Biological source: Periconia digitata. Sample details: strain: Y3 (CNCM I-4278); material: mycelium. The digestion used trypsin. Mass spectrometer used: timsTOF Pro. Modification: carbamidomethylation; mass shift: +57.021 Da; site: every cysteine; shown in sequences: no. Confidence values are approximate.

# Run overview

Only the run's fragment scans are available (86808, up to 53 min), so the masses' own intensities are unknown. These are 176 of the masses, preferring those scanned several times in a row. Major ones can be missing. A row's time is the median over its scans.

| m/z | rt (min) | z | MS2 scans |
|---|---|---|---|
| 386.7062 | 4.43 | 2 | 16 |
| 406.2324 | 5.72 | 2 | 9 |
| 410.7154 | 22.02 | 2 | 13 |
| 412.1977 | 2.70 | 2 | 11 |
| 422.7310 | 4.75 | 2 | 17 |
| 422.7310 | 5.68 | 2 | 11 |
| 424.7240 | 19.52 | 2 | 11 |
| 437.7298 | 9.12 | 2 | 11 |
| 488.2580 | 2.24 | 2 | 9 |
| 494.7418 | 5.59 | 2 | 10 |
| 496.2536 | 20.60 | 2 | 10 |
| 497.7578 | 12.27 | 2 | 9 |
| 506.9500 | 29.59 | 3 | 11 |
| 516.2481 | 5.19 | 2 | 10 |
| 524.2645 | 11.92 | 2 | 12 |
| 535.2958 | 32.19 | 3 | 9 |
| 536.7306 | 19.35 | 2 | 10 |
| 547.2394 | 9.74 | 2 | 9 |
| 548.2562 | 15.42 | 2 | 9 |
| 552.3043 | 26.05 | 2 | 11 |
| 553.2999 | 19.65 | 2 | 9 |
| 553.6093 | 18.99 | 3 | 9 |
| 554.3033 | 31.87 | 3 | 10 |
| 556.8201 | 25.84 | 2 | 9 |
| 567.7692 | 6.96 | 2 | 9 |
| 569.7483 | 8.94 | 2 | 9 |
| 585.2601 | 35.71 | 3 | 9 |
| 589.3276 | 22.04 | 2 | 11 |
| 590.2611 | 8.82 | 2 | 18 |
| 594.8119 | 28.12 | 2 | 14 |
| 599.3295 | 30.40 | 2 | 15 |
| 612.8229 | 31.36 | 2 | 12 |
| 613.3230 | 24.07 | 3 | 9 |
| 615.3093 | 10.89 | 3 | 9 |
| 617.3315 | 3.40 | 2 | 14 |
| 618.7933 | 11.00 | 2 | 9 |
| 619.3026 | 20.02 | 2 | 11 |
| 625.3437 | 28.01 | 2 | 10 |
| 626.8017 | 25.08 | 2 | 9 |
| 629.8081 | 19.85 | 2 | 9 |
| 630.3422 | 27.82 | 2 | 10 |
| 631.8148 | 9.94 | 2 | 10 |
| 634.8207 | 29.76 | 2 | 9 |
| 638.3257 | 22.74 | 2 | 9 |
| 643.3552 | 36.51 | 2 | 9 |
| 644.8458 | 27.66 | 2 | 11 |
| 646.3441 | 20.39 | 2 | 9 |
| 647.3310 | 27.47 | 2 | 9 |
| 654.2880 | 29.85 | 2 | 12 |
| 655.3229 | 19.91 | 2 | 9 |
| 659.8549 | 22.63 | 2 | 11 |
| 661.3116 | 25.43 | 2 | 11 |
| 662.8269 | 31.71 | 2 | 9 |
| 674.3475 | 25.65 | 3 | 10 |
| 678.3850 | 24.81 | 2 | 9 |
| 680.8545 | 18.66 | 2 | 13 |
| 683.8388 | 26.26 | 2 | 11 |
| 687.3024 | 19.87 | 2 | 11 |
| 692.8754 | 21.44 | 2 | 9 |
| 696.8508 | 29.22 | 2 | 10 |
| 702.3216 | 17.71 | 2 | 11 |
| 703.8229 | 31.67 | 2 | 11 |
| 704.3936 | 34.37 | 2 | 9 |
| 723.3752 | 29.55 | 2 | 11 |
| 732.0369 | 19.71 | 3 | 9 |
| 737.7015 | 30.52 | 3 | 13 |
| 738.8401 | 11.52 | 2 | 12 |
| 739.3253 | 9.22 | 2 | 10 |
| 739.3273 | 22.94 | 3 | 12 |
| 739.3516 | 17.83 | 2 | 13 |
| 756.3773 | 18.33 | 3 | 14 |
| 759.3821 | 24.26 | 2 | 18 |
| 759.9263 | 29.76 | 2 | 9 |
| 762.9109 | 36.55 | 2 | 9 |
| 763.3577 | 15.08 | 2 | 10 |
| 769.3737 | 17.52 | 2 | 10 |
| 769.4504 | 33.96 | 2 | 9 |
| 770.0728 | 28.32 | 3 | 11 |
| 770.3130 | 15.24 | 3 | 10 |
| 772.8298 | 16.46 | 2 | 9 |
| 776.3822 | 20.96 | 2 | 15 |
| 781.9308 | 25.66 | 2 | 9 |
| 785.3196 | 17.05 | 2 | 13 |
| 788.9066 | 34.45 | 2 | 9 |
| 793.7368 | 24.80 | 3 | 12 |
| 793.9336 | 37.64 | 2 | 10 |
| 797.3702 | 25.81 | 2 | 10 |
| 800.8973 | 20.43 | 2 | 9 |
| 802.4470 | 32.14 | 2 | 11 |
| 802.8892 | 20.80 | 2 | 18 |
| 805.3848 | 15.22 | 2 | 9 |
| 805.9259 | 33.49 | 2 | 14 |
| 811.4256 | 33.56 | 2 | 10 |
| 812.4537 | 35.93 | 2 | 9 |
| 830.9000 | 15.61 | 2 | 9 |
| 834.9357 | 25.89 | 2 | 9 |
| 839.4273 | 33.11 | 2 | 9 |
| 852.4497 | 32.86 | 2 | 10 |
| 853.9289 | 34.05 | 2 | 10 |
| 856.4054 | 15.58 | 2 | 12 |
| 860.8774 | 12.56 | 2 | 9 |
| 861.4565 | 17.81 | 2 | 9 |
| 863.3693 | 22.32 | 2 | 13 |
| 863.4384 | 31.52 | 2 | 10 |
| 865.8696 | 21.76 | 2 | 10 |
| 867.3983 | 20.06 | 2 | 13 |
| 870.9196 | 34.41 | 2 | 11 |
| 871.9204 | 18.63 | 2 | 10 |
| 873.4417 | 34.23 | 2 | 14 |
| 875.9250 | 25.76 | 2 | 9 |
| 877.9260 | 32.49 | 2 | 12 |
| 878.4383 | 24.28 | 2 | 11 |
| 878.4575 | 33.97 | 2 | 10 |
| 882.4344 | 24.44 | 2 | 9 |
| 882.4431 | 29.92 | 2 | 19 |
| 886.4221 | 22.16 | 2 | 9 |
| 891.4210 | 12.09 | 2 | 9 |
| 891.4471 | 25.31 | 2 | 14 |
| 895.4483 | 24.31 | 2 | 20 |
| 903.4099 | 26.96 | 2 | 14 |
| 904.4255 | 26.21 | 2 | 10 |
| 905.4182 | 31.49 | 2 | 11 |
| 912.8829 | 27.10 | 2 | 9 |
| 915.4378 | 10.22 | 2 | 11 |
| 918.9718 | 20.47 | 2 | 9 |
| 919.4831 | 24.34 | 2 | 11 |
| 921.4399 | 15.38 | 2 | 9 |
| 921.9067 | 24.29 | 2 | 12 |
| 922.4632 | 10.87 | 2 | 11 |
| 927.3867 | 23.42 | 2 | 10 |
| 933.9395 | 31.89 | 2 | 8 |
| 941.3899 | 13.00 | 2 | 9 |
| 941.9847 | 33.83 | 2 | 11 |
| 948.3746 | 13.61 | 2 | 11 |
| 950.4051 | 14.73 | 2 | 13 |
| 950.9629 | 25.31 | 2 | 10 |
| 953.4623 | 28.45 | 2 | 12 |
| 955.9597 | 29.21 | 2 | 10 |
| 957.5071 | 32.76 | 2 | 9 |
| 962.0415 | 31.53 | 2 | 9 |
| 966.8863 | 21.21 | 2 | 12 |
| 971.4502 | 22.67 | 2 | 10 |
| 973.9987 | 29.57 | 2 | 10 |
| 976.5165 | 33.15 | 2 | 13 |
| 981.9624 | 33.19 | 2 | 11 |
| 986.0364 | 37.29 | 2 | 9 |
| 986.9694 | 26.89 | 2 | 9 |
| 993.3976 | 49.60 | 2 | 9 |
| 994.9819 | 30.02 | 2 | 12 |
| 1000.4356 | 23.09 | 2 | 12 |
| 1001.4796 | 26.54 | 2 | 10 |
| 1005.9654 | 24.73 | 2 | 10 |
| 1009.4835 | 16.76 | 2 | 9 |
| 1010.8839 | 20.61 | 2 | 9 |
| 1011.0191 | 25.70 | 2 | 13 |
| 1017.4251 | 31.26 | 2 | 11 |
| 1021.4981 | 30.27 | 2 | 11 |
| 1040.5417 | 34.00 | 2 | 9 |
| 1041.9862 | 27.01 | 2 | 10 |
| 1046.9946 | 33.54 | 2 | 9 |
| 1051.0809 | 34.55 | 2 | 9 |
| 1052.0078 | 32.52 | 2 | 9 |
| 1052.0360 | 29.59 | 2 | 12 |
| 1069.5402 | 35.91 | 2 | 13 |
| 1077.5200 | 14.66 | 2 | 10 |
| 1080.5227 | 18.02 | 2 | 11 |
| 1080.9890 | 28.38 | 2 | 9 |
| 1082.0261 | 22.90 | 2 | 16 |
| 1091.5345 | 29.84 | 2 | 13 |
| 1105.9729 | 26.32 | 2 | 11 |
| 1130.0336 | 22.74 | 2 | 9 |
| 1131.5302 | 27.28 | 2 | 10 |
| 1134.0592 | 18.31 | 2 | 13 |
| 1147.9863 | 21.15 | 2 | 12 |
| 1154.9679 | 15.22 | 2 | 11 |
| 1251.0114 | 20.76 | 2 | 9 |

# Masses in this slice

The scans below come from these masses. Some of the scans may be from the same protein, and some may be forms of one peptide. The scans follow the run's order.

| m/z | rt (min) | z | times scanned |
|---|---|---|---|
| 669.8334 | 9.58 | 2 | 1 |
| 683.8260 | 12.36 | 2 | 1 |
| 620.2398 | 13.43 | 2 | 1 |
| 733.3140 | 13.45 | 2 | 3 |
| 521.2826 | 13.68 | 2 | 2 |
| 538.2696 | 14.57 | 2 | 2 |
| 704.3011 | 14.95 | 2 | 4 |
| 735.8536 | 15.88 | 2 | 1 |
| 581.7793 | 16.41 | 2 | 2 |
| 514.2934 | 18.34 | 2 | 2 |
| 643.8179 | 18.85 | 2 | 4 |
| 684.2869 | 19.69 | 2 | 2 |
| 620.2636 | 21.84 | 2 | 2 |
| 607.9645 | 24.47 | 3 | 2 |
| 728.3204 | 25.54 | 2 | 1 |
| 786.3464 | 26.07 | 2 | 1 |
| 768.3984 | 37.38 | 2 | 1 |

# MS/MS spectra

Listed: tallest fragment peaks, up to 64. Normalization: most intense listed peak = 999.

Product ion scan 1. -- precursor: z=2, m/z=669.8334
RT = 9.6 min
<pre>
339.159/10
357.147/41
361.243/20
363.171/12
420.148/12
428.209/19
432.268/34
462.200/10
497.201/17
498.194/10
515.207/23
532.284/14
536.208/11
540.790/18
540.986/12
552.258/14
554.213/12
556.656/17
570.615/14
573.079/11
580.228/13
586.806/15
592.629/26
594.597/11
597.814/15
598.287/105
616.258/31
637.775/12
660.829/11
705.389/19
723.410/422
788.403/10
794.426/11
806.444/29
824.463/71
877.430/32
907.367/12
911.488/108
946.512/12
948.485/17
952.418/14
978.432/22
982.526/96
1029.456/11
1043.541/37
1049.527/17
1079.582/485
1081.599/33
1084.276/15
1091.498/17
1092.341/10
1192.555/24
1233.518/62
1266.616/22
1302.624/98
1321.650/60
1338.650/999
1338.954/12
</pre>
Candidate: GSDPASTPGHALTK (0.99)
Fragment annotation: 357.15 b4 | 361.24 y3 | 497.20 b6-H2O | 515.21 b6 | 597.81 y12^2 | 616.26 b7 | 660.83 precursor-H2O^2 | 723.41 y7 | 806.44 y8-H2O | 824.46 y8 | 911.49 y9 | 978.43 b11 | 982.53 y10 | 1079.58 y11 | 1091.50 b12 | 1192.56 b13

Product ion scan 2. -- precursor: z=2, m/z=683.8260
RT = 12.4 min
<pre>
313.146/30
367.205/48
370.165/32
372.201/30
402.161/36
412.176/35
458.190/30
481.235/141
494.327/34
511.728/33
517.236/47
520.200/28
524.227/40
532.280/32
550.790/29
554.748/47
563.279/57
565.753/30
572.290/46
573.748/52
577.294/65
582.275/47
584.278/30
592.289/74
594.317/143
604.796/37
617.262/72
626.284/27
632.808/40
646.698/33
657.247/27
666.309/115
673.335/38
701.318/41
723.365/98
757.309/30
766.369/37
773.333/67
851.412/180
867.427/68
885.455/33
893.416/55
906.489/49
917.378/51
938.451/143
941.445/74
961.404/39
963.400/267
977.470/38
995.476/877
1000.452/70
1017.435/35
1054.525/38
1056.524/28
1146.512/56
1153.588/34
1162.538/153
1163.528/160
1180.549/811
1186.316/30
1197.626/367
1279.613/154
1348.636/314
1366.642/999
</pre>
Candidate: SVGQGSEQLNYGK (0.95)
Fragment annotation: 412.18 b5-NH3 | 481.24 y4 | 577.29 y5-NH3 | 582.28 y11-NH3^2 | 594.32 y5 | 773.33 b8 | 851.41 y7 | 938.45 y8 | 977.47 y9-H2O | 995.48 y9 | 1000.45 b10 | 1146.51 b11-NH3 | 1162.54 y11-H2O | 1163.53 b11 | 1180.55 y11 | 1279.61 y12 | 1366.64 precursor

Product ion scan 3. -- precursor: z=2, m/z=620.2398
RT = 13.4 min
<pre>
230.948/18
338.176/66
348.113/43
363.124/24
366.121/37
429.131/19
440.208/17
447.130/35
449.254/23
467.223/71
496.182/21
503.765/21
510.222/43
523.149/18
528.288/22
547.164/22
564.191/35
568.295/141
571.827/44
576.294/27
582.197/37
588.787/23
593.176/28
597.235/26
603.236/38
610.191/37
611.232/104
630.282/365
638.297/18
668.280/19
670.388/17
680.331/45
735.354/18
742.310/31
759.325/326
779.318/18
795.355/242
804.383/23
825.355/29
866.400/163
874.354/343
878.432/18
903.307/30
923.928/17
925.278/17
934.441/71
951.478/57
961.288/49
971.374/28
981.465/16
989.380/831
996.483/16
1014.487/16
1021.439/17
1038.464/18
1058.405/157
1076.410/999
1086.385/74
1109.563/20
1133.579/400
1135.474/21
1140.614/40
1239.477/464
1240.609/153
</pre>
Candidate: YSDDEYEYR (0.99)
Fragment annotation: 338.18 y2 | 348.11 b3-H2O | 366.12 b3 | 447.13 internal SDDE | 467.22 y3 | 582.20 a5 | 610.19 b5 | 611.23 precursor-H2O^2 | 630.28 y4 | 742.31 y5-NH3 | 759.33 y5 | 874.35 y6 | 971.37 y7-H2O | 989.38 y7 | 1058.41 y8-H2O | 1076.41 y8 | 1239.48 precursor

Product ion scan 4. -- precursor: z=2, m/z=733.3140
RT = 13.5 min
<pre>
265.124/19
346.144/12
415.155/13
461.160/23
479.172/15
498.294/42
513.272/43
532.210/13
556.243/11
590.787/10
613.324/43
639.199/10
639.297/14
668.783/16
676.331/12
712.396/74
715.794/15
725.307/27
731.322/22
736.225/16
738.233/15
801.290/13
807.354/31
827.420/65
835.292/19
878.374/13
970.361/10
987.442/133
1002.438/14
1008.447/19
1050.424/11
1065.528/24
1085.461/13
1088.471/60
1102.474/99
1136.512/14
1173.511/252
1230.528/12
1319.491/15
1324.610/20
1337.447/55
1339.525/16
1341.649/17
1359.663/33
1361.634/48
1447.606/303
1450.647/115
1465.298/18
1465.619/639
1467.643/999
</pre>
Candidate: EYADCDVDTLHK (0.99)
Fragment annotation: 346.14 b3-H2O | 461.16 b4-H2O | 479.17 b4 | 498.29 y4 | 613.32 y5 | 639.20 b5 | 668.78 y11^2 | 712.40 y6 | 736.23 b6-H2O | 827.42 y7 | 835.29 b7-H2O | 987.44 y8 | 1085.46 y9-NH3 | 1102.47 y9 | 1173.51 y10 | 1319.49 b11 | 1465.62 precursor

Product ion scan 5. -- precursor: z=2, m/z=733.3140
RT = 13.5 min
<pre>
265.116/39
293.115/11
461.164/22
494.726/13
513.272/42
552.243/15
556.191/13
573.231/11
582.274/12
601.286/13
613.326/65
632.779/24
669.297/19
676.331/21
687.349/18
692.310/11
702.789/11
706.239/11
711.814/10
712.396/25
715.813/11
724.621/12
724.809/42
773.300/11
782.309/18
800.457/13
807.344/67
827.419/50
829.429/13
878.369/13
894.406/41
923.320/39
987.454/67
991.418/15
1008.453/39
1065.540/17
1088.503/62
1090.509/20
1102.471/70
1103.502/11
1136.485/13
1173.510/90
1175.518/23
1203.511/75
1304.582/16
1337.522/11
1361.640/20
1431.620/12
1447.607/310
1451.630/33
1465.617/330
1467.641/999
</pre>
Same precursor as scan 4 and at about the same time. Recurring here: that scan's y5, y6, y7, y8, y9 and y10.
Candidate: EYADCDVDTLHK (0.99)
Fragment annotation: 265.12 a2 | 293.12 b2 | 461.16 b4-H2O | 613.33 y5 | 712.40 y6 | 724.81 precursor-NH3^2 | 827.42 y7 | 987.45 y8 | 1102.47 y9 | 1173.51 y10 | 1465.62 precursor

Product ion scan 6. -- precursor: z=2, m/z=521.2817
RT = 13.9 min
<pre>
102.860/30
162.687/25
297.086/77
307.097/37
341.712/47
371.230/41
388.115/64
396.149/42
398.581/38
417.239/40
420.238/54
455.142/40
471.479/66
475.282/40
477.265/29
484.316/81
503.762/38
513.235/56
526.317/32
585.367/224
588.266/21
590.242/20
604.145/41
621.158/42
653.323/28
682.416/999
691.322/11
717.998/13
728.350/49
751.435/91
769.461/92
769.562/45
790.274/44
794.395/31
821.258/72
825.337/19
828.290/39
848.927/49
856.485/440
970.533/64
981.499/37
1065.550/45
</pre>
Candidate: ANSSPTIPVR (0.99)
Fragment annotation: 341.71 y6^2 | 371.23 y3 | 420.24 y8-NH3^2 | 477.27 y9-NH3^2 | 484.32 y4 | 585.37 y5 | 653.32 b7-H2O | 682.42 y6 | 751.44 y7-H2O | 769.46 y7 | 856.49 y8 | 970.53 y9

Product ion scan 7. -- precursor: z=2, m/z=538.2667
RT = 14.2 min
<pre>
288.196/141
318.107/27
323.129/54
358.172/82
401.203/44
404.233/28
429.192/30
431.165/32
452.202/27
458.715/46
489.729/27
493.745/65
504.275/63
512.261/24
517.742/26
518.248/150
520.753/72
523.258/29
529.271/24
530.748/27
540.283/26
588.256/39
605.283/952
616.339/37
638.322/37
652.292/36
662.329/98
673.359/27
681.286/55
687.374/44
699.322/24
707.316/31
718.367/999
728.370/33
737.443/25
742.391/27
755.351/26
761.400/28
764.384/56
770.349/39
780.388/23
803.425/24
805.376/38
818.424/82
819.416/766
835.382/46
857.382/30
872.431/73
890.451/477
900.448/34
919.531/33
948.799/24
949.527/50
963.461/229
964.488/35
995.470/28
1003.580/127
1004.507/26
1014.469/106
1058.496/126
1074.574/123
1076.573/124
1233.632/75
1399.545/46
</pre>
Candidate: ANATISDDIR (0.99)
Fragment annotation: 288.20 y2 | 358.17 b4 | 401.20 y7-H2O^2 | 493.75 y9-H2O^2 | 518.25 y4 | 529.27 precursor-H2O^2 | 588.26 y5-NH3 | 605.28 y5 | 718.37 y6 | 819.42 y7 | 872.43 y8-H2O | 890.45 y8 | 1004.51 y9

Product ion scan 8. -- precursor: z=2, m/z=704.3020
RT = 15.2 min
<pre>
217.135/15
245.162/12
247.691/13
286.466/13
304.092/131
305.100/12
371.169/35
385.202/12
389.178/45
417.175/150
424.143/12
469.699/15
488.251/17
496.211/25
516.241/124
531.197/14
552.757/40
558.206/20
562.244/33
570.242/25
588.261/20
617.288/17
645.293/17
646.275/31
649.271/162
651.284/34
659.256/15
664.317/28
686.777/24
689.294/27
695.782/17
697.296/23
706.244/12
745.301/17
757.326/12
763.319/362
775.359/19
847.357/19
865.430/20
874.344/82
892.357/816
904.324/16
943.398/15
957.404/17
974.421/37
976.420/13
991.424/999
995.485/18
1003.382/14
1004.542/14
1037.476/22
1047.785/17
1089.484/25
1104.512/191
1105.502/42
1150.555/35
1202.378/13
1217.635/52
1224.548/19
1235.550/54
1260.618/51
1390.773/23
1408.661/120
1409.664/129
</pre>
Candidate: GDMIVENSEEER (0.99)
Fragment annotation: 304.09 b3 | 417.18 b4 | 488.25 a5 | 496.21 y8^2 | 516.24 b5 | 552.76 y9^2 | 562.24 y4 | 617.29 a6 | 645.29 b6 | 649.27 y5 | 695.78 precursor-NH3^2 | 745.30 y6-H2O | 763.32 y6 | 874.34 y7-H2O | 892.36 y7 | 957.40 b9-H2O | 974.42 y8-NH3 | 991.42 y8 | 1104.51 y9 | 1235.55 y10

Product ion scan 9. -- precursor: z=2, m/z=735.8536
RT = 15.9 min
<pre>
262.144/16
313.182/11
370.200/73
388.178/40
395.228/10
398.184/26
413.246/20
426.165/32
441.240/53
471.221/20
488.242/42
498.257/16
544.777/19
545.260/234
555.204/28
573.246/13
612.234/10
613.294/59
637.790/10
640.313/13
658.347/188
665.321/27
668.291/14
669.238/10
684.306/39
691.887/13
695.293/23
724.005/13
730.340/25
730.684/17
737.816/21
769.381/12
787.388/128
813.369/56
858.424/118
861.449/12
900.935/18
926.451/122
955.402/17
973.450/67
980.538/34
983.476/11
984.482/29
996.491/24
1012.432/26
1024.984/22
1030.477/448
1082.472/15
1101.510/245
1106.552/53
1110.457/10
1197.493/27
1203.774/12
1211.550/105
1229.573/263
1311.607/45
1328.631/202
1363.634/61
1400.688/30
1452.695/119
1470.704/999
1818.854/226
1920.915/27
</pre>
Candidate: AAVQAGDAELGPESR (0.99)
Fragment annotation: 413.25 a5 | 441.24 b5 | 471.22 y4-NH3 | 488.24 y4 | 545.26 y5 | 613.29 b7 | 658.35 y6 | 769.38 y7-H2O | 787.39 y7 | 813.37 b9 | 858.42 y8 | 926.45 b10 | 973.45 y9 | 983.48 b11 | 1030.48 y10 | 1101.51 y11 | 1211.55 y12-H2O | 1229.57 y12 | 1311.61 y13-NH3 | 1328.63 y13 | 1470.70 precursor

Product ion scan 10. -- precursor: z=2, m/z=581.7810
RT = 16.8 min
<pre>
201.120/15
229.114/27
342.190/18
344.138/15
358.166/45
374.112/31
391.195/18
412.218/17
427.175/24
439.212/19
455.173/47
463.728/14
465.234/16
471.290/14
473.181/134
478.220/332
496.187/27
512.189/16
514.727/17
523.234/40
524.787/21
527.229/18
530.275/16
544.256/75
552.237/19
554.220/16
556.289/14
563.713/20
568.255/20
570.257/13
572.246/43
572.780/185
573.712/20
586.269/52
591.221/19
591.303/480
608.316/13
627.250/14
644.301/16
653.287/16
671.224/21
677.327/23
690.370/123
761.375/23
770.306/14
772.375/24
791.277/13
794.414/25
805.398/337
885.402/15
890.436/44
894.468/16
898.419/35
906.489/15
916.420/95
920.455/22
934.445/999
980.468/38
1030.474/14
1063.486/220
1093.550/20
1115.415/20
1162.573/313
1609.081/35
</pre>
Candidate: VEEDVLSTDR (0.99)
Fragment annotation: 201.12 a2 | 229.11 b2 | 358.17 b3 | 391.20 y3 | 455.17 b4-H2O | 473.18 b4 | 478.22 y4 | 523.23 y9-H2O^2 | 544.26 a5 | 572.25 b5 | 572.78 precursor-H2O^2 | 591.30 y5 | 690.37 y6 | 772.38 b7 | 805.40 y7 | 916.42 y8-H2O | 934.45 y8 | 1063.49 y9

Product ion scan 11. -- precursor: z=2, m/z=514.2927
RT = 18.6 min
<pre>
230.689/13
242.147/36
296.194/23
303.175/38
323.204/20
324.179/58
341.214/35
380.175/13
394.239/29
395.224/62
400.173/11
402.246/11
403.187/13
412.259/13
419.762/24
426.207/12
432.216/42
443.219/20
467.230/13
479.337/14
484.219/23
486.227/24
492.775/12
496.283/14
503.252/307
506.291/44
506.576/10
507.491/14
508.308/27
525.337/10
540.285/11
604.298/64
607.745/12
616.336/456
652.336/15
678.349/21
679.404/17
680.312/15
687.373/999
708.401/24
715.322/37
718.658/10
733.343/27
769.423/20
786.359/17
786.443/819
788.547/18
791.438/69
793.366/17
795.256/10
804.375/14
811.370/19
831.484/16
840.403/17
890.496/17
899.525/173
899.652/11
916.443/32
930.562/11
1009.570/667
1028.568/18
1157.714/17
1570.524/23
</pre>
Candidate: QLVALAEQR (0.99)
Fragment annotation: 242.15 b2 | 303.18 y2 | 323.20 b3-H2O | 341.21 b3 | 394.24 b4-H2O | 395.22 b4-NH3 | 432.22 y3 | 486.23 y4-NH3 | 503.25 y4 | 508.31 b5-NH3 | 525.34 b5 | 616.34 y5 | 687.37 y6 | 769.42 y7-NH3 | 786.44 y7 | 899.53 y8

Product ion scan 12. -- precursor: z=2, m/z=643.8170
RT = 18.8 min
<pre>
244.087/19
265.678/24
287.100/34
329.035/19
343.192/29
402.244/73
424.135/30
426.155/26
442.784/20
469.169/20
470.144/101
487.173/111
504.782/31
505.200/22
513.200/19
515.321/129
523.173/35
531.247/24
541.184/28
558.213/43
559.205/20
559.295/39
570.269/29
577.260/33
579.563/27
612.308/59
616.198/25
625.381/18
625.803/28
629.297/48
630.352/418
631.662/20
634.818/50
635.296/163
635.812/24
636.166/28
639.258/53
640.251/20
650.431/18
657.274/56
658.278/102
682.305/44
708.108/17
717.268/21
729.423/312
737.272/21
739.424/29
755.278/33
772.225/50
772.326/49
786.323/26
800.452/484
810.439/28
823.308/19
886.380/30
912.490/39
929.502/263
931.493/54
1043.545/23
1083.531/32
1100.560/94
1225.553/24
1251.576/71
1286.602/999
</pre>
Candidate: ADGNEAVDIQVR (0.99)
Fragment annotation: 244.09 b3 | 402.24 y3 | 469.17 b5-H2O | 470.14 b5-NH3 | 487.17 b5 | 515.32 y4 | 541.18 b6-NH3 | 558.21 b6 | 630.35 y5 | 634.82 precursor-H2O^2 | 635.30 precursor-NH3^2 | 639.26 b7-H2O | 640.25 b7-NH3 | 657.27 b7 | 729.42 y6 | 755.28 b8-NH3 | 800.45 y7 | 912.49 y8-NH3 | 929.50 y8 | 1043.55 y9 | 1083.53 y10-NH3 | 1100.56 y10

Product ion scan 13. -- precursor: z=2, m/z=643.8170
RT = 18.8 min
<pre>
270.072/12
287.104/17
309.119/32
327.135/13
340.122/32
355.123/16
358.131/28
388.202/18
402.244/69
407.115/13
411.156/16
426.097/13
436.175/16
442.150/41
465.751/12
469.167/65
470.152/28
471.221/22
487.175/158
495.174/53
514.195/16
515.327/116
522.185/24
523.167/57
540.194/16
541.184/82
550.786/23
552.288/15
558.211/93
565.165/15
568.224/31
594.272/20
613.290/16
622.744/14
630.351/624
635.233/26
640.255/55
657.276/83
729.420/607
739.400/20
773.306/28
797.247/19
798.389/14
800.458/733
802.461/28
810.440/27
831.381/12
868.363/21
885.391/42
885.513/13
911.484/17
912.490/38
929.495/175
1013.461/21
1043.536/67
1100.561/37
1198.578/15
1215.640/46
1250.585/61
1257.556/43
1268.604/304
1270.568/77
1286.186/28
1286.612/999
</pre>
Same precursor as scan 12 and at about the same time. Recurring here: that scan's y3, y4, y5, y6, y7, y8, y9 and y10.
Candidate: ADGNEAVDIQVR (0.99)
Fragment annotation: 340.12 b4-H2O | 358.13 b4 | 402.24 y3 | 469.17 b5-H2O | 470.15 b5-NH3 | 487.18 b5 | 515.33 y4 | 540.19 b6-H2O | 541.18 b6-NH3 | 550.79 y10^2 | 558.21 b6 | 630.35 y5 | 640.26 b7-NH3 | 657.28 b7 | 729.42 y6 | 800.46 y7 | 868.36 b9-NH3 | 885.39 b9 | 911.48 y8-H2O | 929.50 y8 | 1013.46 b10 | 1043.54 y9 | 1100.56 y10 | 1198.58 y11-NH3

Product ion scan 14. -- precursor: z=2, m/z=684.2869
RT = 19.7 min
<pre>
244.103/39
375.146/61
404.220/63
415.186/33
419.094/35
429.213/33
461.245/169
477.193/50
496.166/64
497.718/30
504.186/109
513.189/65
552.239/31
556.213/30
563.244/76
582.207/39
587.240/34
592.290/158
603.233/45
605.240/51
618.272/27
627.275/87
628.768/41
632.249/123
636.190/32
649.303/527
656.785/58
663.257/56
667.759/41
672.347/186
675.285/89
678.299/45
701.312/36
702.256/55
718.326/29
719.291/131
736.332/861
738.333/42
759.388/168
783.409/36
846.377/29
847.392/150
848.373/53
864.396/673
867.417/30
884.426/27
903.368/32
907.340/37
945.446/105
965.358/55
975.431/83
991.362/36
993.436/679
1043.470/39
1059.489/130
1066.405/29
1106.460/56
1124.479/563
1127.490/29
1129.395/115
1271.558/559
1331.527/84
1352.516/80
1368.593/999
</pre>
Candidate: GWMEQSGMGTGAR (0.99)
Fragment annotation: 375.15 b3 | 404.22 y4 | 461.25 y5 | 504.19 b4 | 592.29 y6 | 632.25 b5 | 649.30 y7 | 675.29 precursor-H2O^2 | 702.26 b6-NH3 | 718.33 y8-H2O | 719.29 b6 | 736.33 y8 | 846.38 y9-H2O | 864.40 y9 | 907.34 b8 | 975.43 y10-H2O | 993.44 y10 | 1106.46 y11-H2O | 1124.48 y11

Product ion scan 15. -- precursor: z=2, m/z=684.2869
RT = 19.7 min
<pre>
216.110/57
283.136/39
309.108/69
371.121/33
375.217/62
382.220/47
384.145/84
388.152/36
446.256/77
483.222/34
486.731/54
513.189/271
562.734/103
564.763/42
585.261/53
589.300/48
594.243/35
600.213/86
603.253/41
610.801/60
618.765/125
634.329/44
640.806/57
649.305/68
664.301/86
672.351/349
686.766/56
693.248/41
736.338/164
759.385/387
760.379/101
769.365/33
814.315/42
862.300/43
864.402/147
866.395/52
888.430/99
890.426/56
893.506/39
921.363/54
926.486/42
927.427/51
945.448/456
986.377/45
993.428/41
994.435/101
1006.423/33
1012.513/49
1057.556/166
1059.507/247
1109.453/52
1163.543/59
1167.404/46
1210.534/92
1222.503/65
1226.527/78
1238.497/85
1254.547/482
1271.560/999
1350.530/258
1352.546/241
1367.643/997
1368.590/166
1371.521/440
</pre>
The same precursor as scan 14 and at about the same time. Recurring here: scan 14's y7, y8, y9 and y10.
Candidate: GWMEQSGMGTGAR (0.90)
Fragment annotation: 216.11 a2 | 562.73 y11^2 | 649.31 y7 | 736.34 y8 | 864.40 y9 | 993.43 y10

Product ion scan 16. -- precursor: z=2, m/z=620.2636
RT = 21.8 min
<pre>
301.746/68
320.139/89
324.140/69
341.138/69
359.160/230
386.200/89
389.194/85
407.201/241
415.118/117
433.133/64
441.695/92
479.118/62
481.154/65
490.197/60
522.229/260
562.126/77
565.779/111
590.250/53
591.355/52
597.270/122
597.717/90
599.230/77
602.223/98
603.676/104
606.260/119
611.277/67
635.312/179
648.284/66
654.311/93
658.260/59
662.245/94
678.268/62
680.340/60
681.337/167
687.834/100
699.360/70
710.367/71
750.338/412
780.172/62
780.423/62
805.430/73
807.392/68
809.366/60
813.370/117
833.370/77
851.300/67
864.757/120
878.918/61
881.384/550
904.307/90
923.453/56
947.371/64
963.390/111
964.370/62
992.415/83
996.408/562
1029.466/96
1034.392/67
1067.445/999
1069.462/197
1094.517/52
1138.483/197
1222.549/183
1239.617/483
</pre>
Candidate: TAADMDIDMTR (0.99)
Fragment annotation: 359.16 b4 | 389.19 y3-H2O | 407.20 y3 | 490.20 b5 | 522.23 y4 | 611.28 precursor-H2O^2 | 635.31 y5 | 750.34 y6 | 881.38 y7 | 964.37 b9 | 996.41 y8 | 1067.45 y9 | 1138.48 y10

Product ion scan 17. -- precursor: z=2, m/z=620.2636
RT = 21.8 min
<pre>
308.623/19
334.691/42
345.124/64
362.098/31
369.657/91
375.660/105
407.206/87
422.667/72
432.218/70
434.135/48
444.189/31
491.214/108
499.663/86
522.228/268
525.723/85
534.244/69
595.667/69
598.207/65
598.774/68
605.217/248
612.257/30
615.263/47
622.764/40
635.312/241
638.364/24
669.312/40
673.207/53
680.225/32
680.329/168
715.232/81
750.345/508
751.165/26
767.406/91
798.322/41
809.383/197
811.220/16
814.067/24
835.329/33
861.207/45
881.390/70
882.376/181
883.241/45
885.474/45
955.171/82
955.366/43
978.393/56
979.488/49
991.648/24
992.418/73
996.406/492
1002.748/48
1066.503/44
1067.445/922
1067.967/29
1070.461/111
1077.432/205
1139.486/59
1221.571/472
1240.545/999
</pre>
The same precursor as scan 16 and at about the same time. The peaks in common include that scan's y3, y4, y5, y6, y7, y8 and y9.
Candidate: TAADMDIDMTR (0.99)
Fragment annotation: 362.10 internal DMD | 407.21 y3 | 522.23 y4 | 525.72 y9-NH3^2 | 605.22 b6 | 635.31 y5 | 750.35 y6 | 881.39 y7 | 978.39 y8-H2O | 996.41 y8 | 1067.45 y9

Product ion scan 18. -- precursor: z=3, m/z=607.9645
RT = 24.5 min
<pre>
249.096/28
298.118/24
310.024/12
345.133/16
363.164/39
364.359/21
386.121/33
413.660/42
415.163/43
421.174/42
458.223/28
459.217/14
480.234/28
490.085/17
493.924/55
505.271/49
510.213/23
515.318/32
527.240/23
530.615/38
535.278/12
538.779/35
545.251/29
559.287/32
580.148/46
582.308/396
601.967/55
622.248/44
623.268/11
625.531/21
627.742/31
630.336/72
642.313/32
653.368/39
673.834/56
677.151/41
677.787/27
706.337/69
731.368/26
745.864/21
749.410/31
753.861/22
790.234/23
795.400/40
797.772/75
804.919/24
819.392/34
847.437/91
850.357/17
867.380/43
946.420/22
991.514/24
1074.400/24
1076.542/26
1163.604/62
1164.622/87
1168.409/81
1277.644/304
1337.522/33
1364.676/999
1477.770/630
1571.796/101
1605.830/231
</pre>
Candidate: ESQLSNPGEHLDQIVR (0.90)
Fragment annotation: 345.13 b3 | 458.22 b4 | 505.27 y8^2 | 515.32 y4 | 527.24 b5-H2O | 545.25 b5 | 582.31 y10^2 | 601.97 precursor-H2O^3 | 630.34 y11-H2O^2 | 673.83 y12-H2O^2 | 991.51 y8-H2O | 1163.60 y10 | 1277.64 y11 | 1364.68 y12 | 1477.77 y13 | 1605.83 y14

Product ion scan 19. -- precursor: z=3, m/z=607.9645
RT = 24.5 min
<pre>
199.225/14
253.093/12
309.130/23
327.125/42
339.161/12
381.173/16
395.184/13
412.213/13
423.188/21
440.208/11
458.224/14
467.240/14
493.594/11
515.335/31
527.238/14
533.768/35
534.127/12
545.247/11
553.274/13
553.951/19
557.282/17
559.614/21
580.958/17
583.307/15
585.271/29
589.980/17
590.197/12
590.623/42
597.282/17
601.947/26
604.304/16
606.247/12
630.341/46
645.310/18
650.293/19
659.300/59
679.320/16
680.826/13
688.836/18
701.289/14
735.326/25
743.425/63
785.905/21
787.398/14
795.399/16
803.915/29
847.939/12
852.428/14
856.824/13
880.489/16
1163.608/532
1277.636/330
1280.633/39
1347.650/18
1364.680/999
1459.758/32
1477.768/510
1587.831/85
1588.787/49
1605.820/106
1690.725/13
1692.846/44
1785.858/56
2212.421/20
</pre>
The same precursor as scan 18 and at about the same time. Recurring here: scan 18's b4, b5, y10, y11, y12, y13 and y14.
Candidate: ESQLSNPGEHLDQIVR (0.99)
Fragment annotation: 327.13 b3-H2O | 412.21 internal LSNP | 440.21 b4-H2O | 458.22 b4 | 515.34 y4 | 527.24 b5-H2O | 545.25 b5 | 630.34 y5 | 659.30 b6 | 743.43 y6 | 880.49 y7 | 1163.61 y10 | 1277.64 y11 | 1347.65 y12-NH3 | 1364.68 y12 | 1459.76 y13-H2O | 1477.77 y13 | 1587.83 y14-H2O | 1588.79 y14-NH3 | 1605.82 y14 | 1692.85 y15

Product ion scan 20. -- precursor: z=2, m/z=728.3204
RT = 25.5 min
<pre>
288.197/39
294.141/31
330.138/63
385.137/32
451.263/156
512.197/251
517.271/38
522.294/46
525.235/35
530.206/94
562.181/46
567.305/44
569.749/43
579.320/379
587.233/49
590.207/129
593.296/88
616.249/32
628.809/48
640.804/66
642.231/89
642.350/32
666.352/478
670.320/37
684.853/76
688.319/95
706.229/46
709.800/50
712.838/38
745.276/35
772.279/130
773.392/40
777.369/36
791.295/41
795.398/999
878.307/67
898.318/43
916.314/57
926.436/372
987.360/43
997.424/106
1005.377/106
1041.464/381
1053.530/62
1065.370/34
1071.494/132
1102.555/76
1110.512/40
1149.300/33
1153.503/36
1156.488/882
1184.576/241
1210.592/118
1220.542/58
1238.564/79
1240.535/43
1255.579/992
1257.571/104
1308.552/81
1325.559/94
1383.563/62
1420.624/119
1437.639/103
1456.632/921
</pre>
Candidate: EAVDDMESGAYLR (0.99)
Fragment annotation: 451.26 y3 | 512.20 b5-H2O | 530.21 b5 | 579.32 y5 | 666.35 y6 | 772.28 b7-H2O | 795.40 y7 | 926.44 y8 | 987.36 b10-H2O | 1005.38 b10 | 1041.46 y9 | 1156.49 y10

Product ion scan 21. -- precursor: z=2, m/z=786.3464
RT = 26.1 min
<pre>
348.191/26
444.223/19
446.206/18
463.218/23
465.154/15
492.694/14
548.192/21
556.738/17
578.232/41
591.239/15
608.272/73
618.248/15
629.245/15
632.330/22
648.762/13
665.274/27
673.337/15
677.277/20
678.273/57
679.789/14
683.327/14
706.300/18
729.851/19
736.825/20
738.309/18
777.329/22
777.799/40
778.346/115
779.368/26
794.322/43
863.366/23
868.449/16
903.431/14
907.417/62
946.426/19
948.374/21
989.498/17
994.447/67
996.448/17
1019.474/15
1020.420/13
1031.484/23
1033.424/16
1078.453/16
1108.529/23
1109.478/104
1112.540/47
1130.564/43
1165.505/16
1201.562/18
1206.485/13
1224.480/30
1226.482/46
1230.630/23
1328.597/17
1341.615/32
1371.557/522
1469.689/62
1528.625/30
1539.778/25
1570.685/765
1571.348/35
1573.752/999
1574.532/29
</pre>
Candidate: TVFDDSEGINSEMK (0.99)
Fragment annotation: 348.19 b3 | 463.22 b4 | 591.24 y5-NH3 | 608.27 y5 | 665.27 b6 | 677.28 y12-H2O^2 | 777.33 precursor-H2O^2 | 794.32 b7 | 907.42 y8 | 946.43 b9-H2O | 994.45 y9 | 1078.45 b10 | 1109.48 y10 | 1165.51 b11 | 1206.49 y11-H2O | 1371.56 y12

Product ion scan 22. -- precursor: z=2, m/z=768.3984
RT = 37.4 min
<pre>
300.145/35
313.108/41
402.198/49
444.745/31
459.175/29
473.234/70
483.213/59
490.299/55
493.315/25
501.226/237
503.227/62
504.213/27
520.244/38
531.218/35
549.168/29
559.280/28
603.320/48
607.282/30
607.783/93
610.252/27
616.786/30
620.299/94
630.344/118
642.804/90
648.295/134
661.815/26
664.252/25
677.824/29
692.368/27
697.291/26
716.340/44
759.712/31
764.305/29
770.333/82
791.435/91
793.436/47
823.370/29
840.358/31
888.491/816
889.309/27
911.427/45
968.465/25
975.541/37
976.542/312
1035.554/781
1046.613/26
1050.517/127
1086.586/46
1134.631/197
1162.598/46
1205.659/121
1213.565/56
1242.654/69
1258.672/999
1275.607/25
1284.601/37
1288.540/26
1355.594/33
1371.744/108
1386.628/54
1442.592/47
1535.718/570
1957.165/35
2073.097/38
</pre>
Candidate: GGSEAVFPVLQEFR (0.90)
Fragment annotation: 313.11 b4-H2O | 444.75 y7^2 | 473.23 a6 | 483.21 b6-H2O | 501.23 b6 | 620.30 a7 | 648.30 b7 | 692.37 y5 | 791.44 y6 | 888.49 y7 | 1035.55 y8 | 1134.63 y9 | 1205.66 y10
Probable second peptide in the scan: YIPGQPEFLPFVK/2 at m/z 767.91, with 490.30 y4 | 559.28 b5 | 976.54 y8 | 1258.67 y11

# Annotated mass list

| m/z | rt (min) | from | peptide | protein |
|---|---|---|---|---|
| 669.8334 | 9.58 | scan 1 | GSDPASTPGHALTK | S-adenosyl-L-methionine-dependent methyltransferase (A0A9W4XSB4) |
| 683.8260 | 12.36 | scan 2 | SVGQGSEQLNYGK | chitin synthase (A0A9W4UFI5) |
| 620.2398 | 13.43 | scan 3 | YSDDEYEYR | Cyclin-dependent kinases regulatory subunit (A0A9W4XEQ1) |
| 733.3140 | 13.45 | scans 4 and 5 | EYADCDVDTLHK | chitin synthase (A0A9W4UFI5) |
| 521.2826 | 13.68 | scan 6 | ANSSPTIPVR | Phosphoglycerate mutase-like protein (A0A9W4UXF6) |
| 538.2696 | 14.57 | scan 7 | ANATISDDIR | chitin synthase (A0A9W4UFI5) |
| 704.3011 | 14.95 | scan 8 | GDMIVENSEEER | Phosphoglycerate mutase-like protein (A0A9W4UXF6) |
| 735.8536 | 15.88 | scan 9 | AAVQAGDAELGPESR | chitin synthase (A0A9W4UFI5) |
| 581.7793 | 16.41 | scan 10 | VEEDVLSTDR | S-adenosyl-L-methionine-dependent methyltransferase (A0A9W4XSB4) |
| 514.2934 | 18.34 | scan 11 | QLVALAEQR | chitin synthase (A0A9W4UFI5) |
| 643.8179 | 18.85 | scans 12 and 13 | ADGNEAVDIQVR | Phosphoglycerate mutase-like protein (A0A9W4UXF6) |
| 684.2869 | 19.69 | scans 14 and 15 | GWMEQSGMGTGAR | Phosphoglycerate mutase-like protein (A0A9W4UXF6) |
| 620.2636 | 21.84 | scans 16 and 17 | TAADMDIDMTR | Cyclin-dependent kinases regulatory subunit (A0A9W4XEQ1) |
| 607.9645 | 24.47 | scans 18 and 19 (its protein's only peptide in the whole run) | ESQLSNPGEHLDQIVR | Zn(2)-C6 fungal-type domain-containing protein (A0A9W4UHU8) (rests on one peptide) |
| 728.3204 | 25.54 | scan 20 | EAVDDMESGAYLR | S-adenosyl-L-methionine-dependent methyltransferase (A0A9W4XSB4) |
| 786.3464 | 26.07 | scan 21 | TVFDDSEGINSEMK | chitin synthase (A0A9W4UFI5) |
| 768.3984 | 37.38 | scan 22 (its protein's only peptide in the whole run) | GGSEAVFPVLQEFR | Piwi-domain-containing protein (A0A9W4U9Q8) (rests on one peptide) |

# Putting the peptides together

- Scans 1, 10 and 20: 3 peptides of S-adenosyl-L-methionine-dependent methyltransferase (PDIGIT_LOCUS8836, A0A9W4XSB4). These scans cover residues 255-268, 302-311 and 355-367 of its 381 residues.
- Scans 2, 4, 5, 7, 9, 11 and 21: 6 peptides of chitin synthase (PDIGIT_LOCUS7116, A0A9W4UFI5). These scans cover residues 333-342, 390-403, 422-436, 1139-1151, 1332-1343 and 1727-1735 of its 1760 residues.
- Scans 3, 16 and 17: 2 peptides of Cyclin-dependent kinases regulatory subunit (PDIGIT_LOCUS2164, A0A9W4XEQ1). These scans cover residues 6-16 and 45-53 of its 122 residues.
- Scans 6, 8, 12, 13, 14 and 15: 4 peptides of Phosphoglycerate mutase-like protein (PDIGIT_LOCUS15704, A0A9W4UXF6). These scans cover residues 256-265, 476-488 and 530-553 of its 577 residues.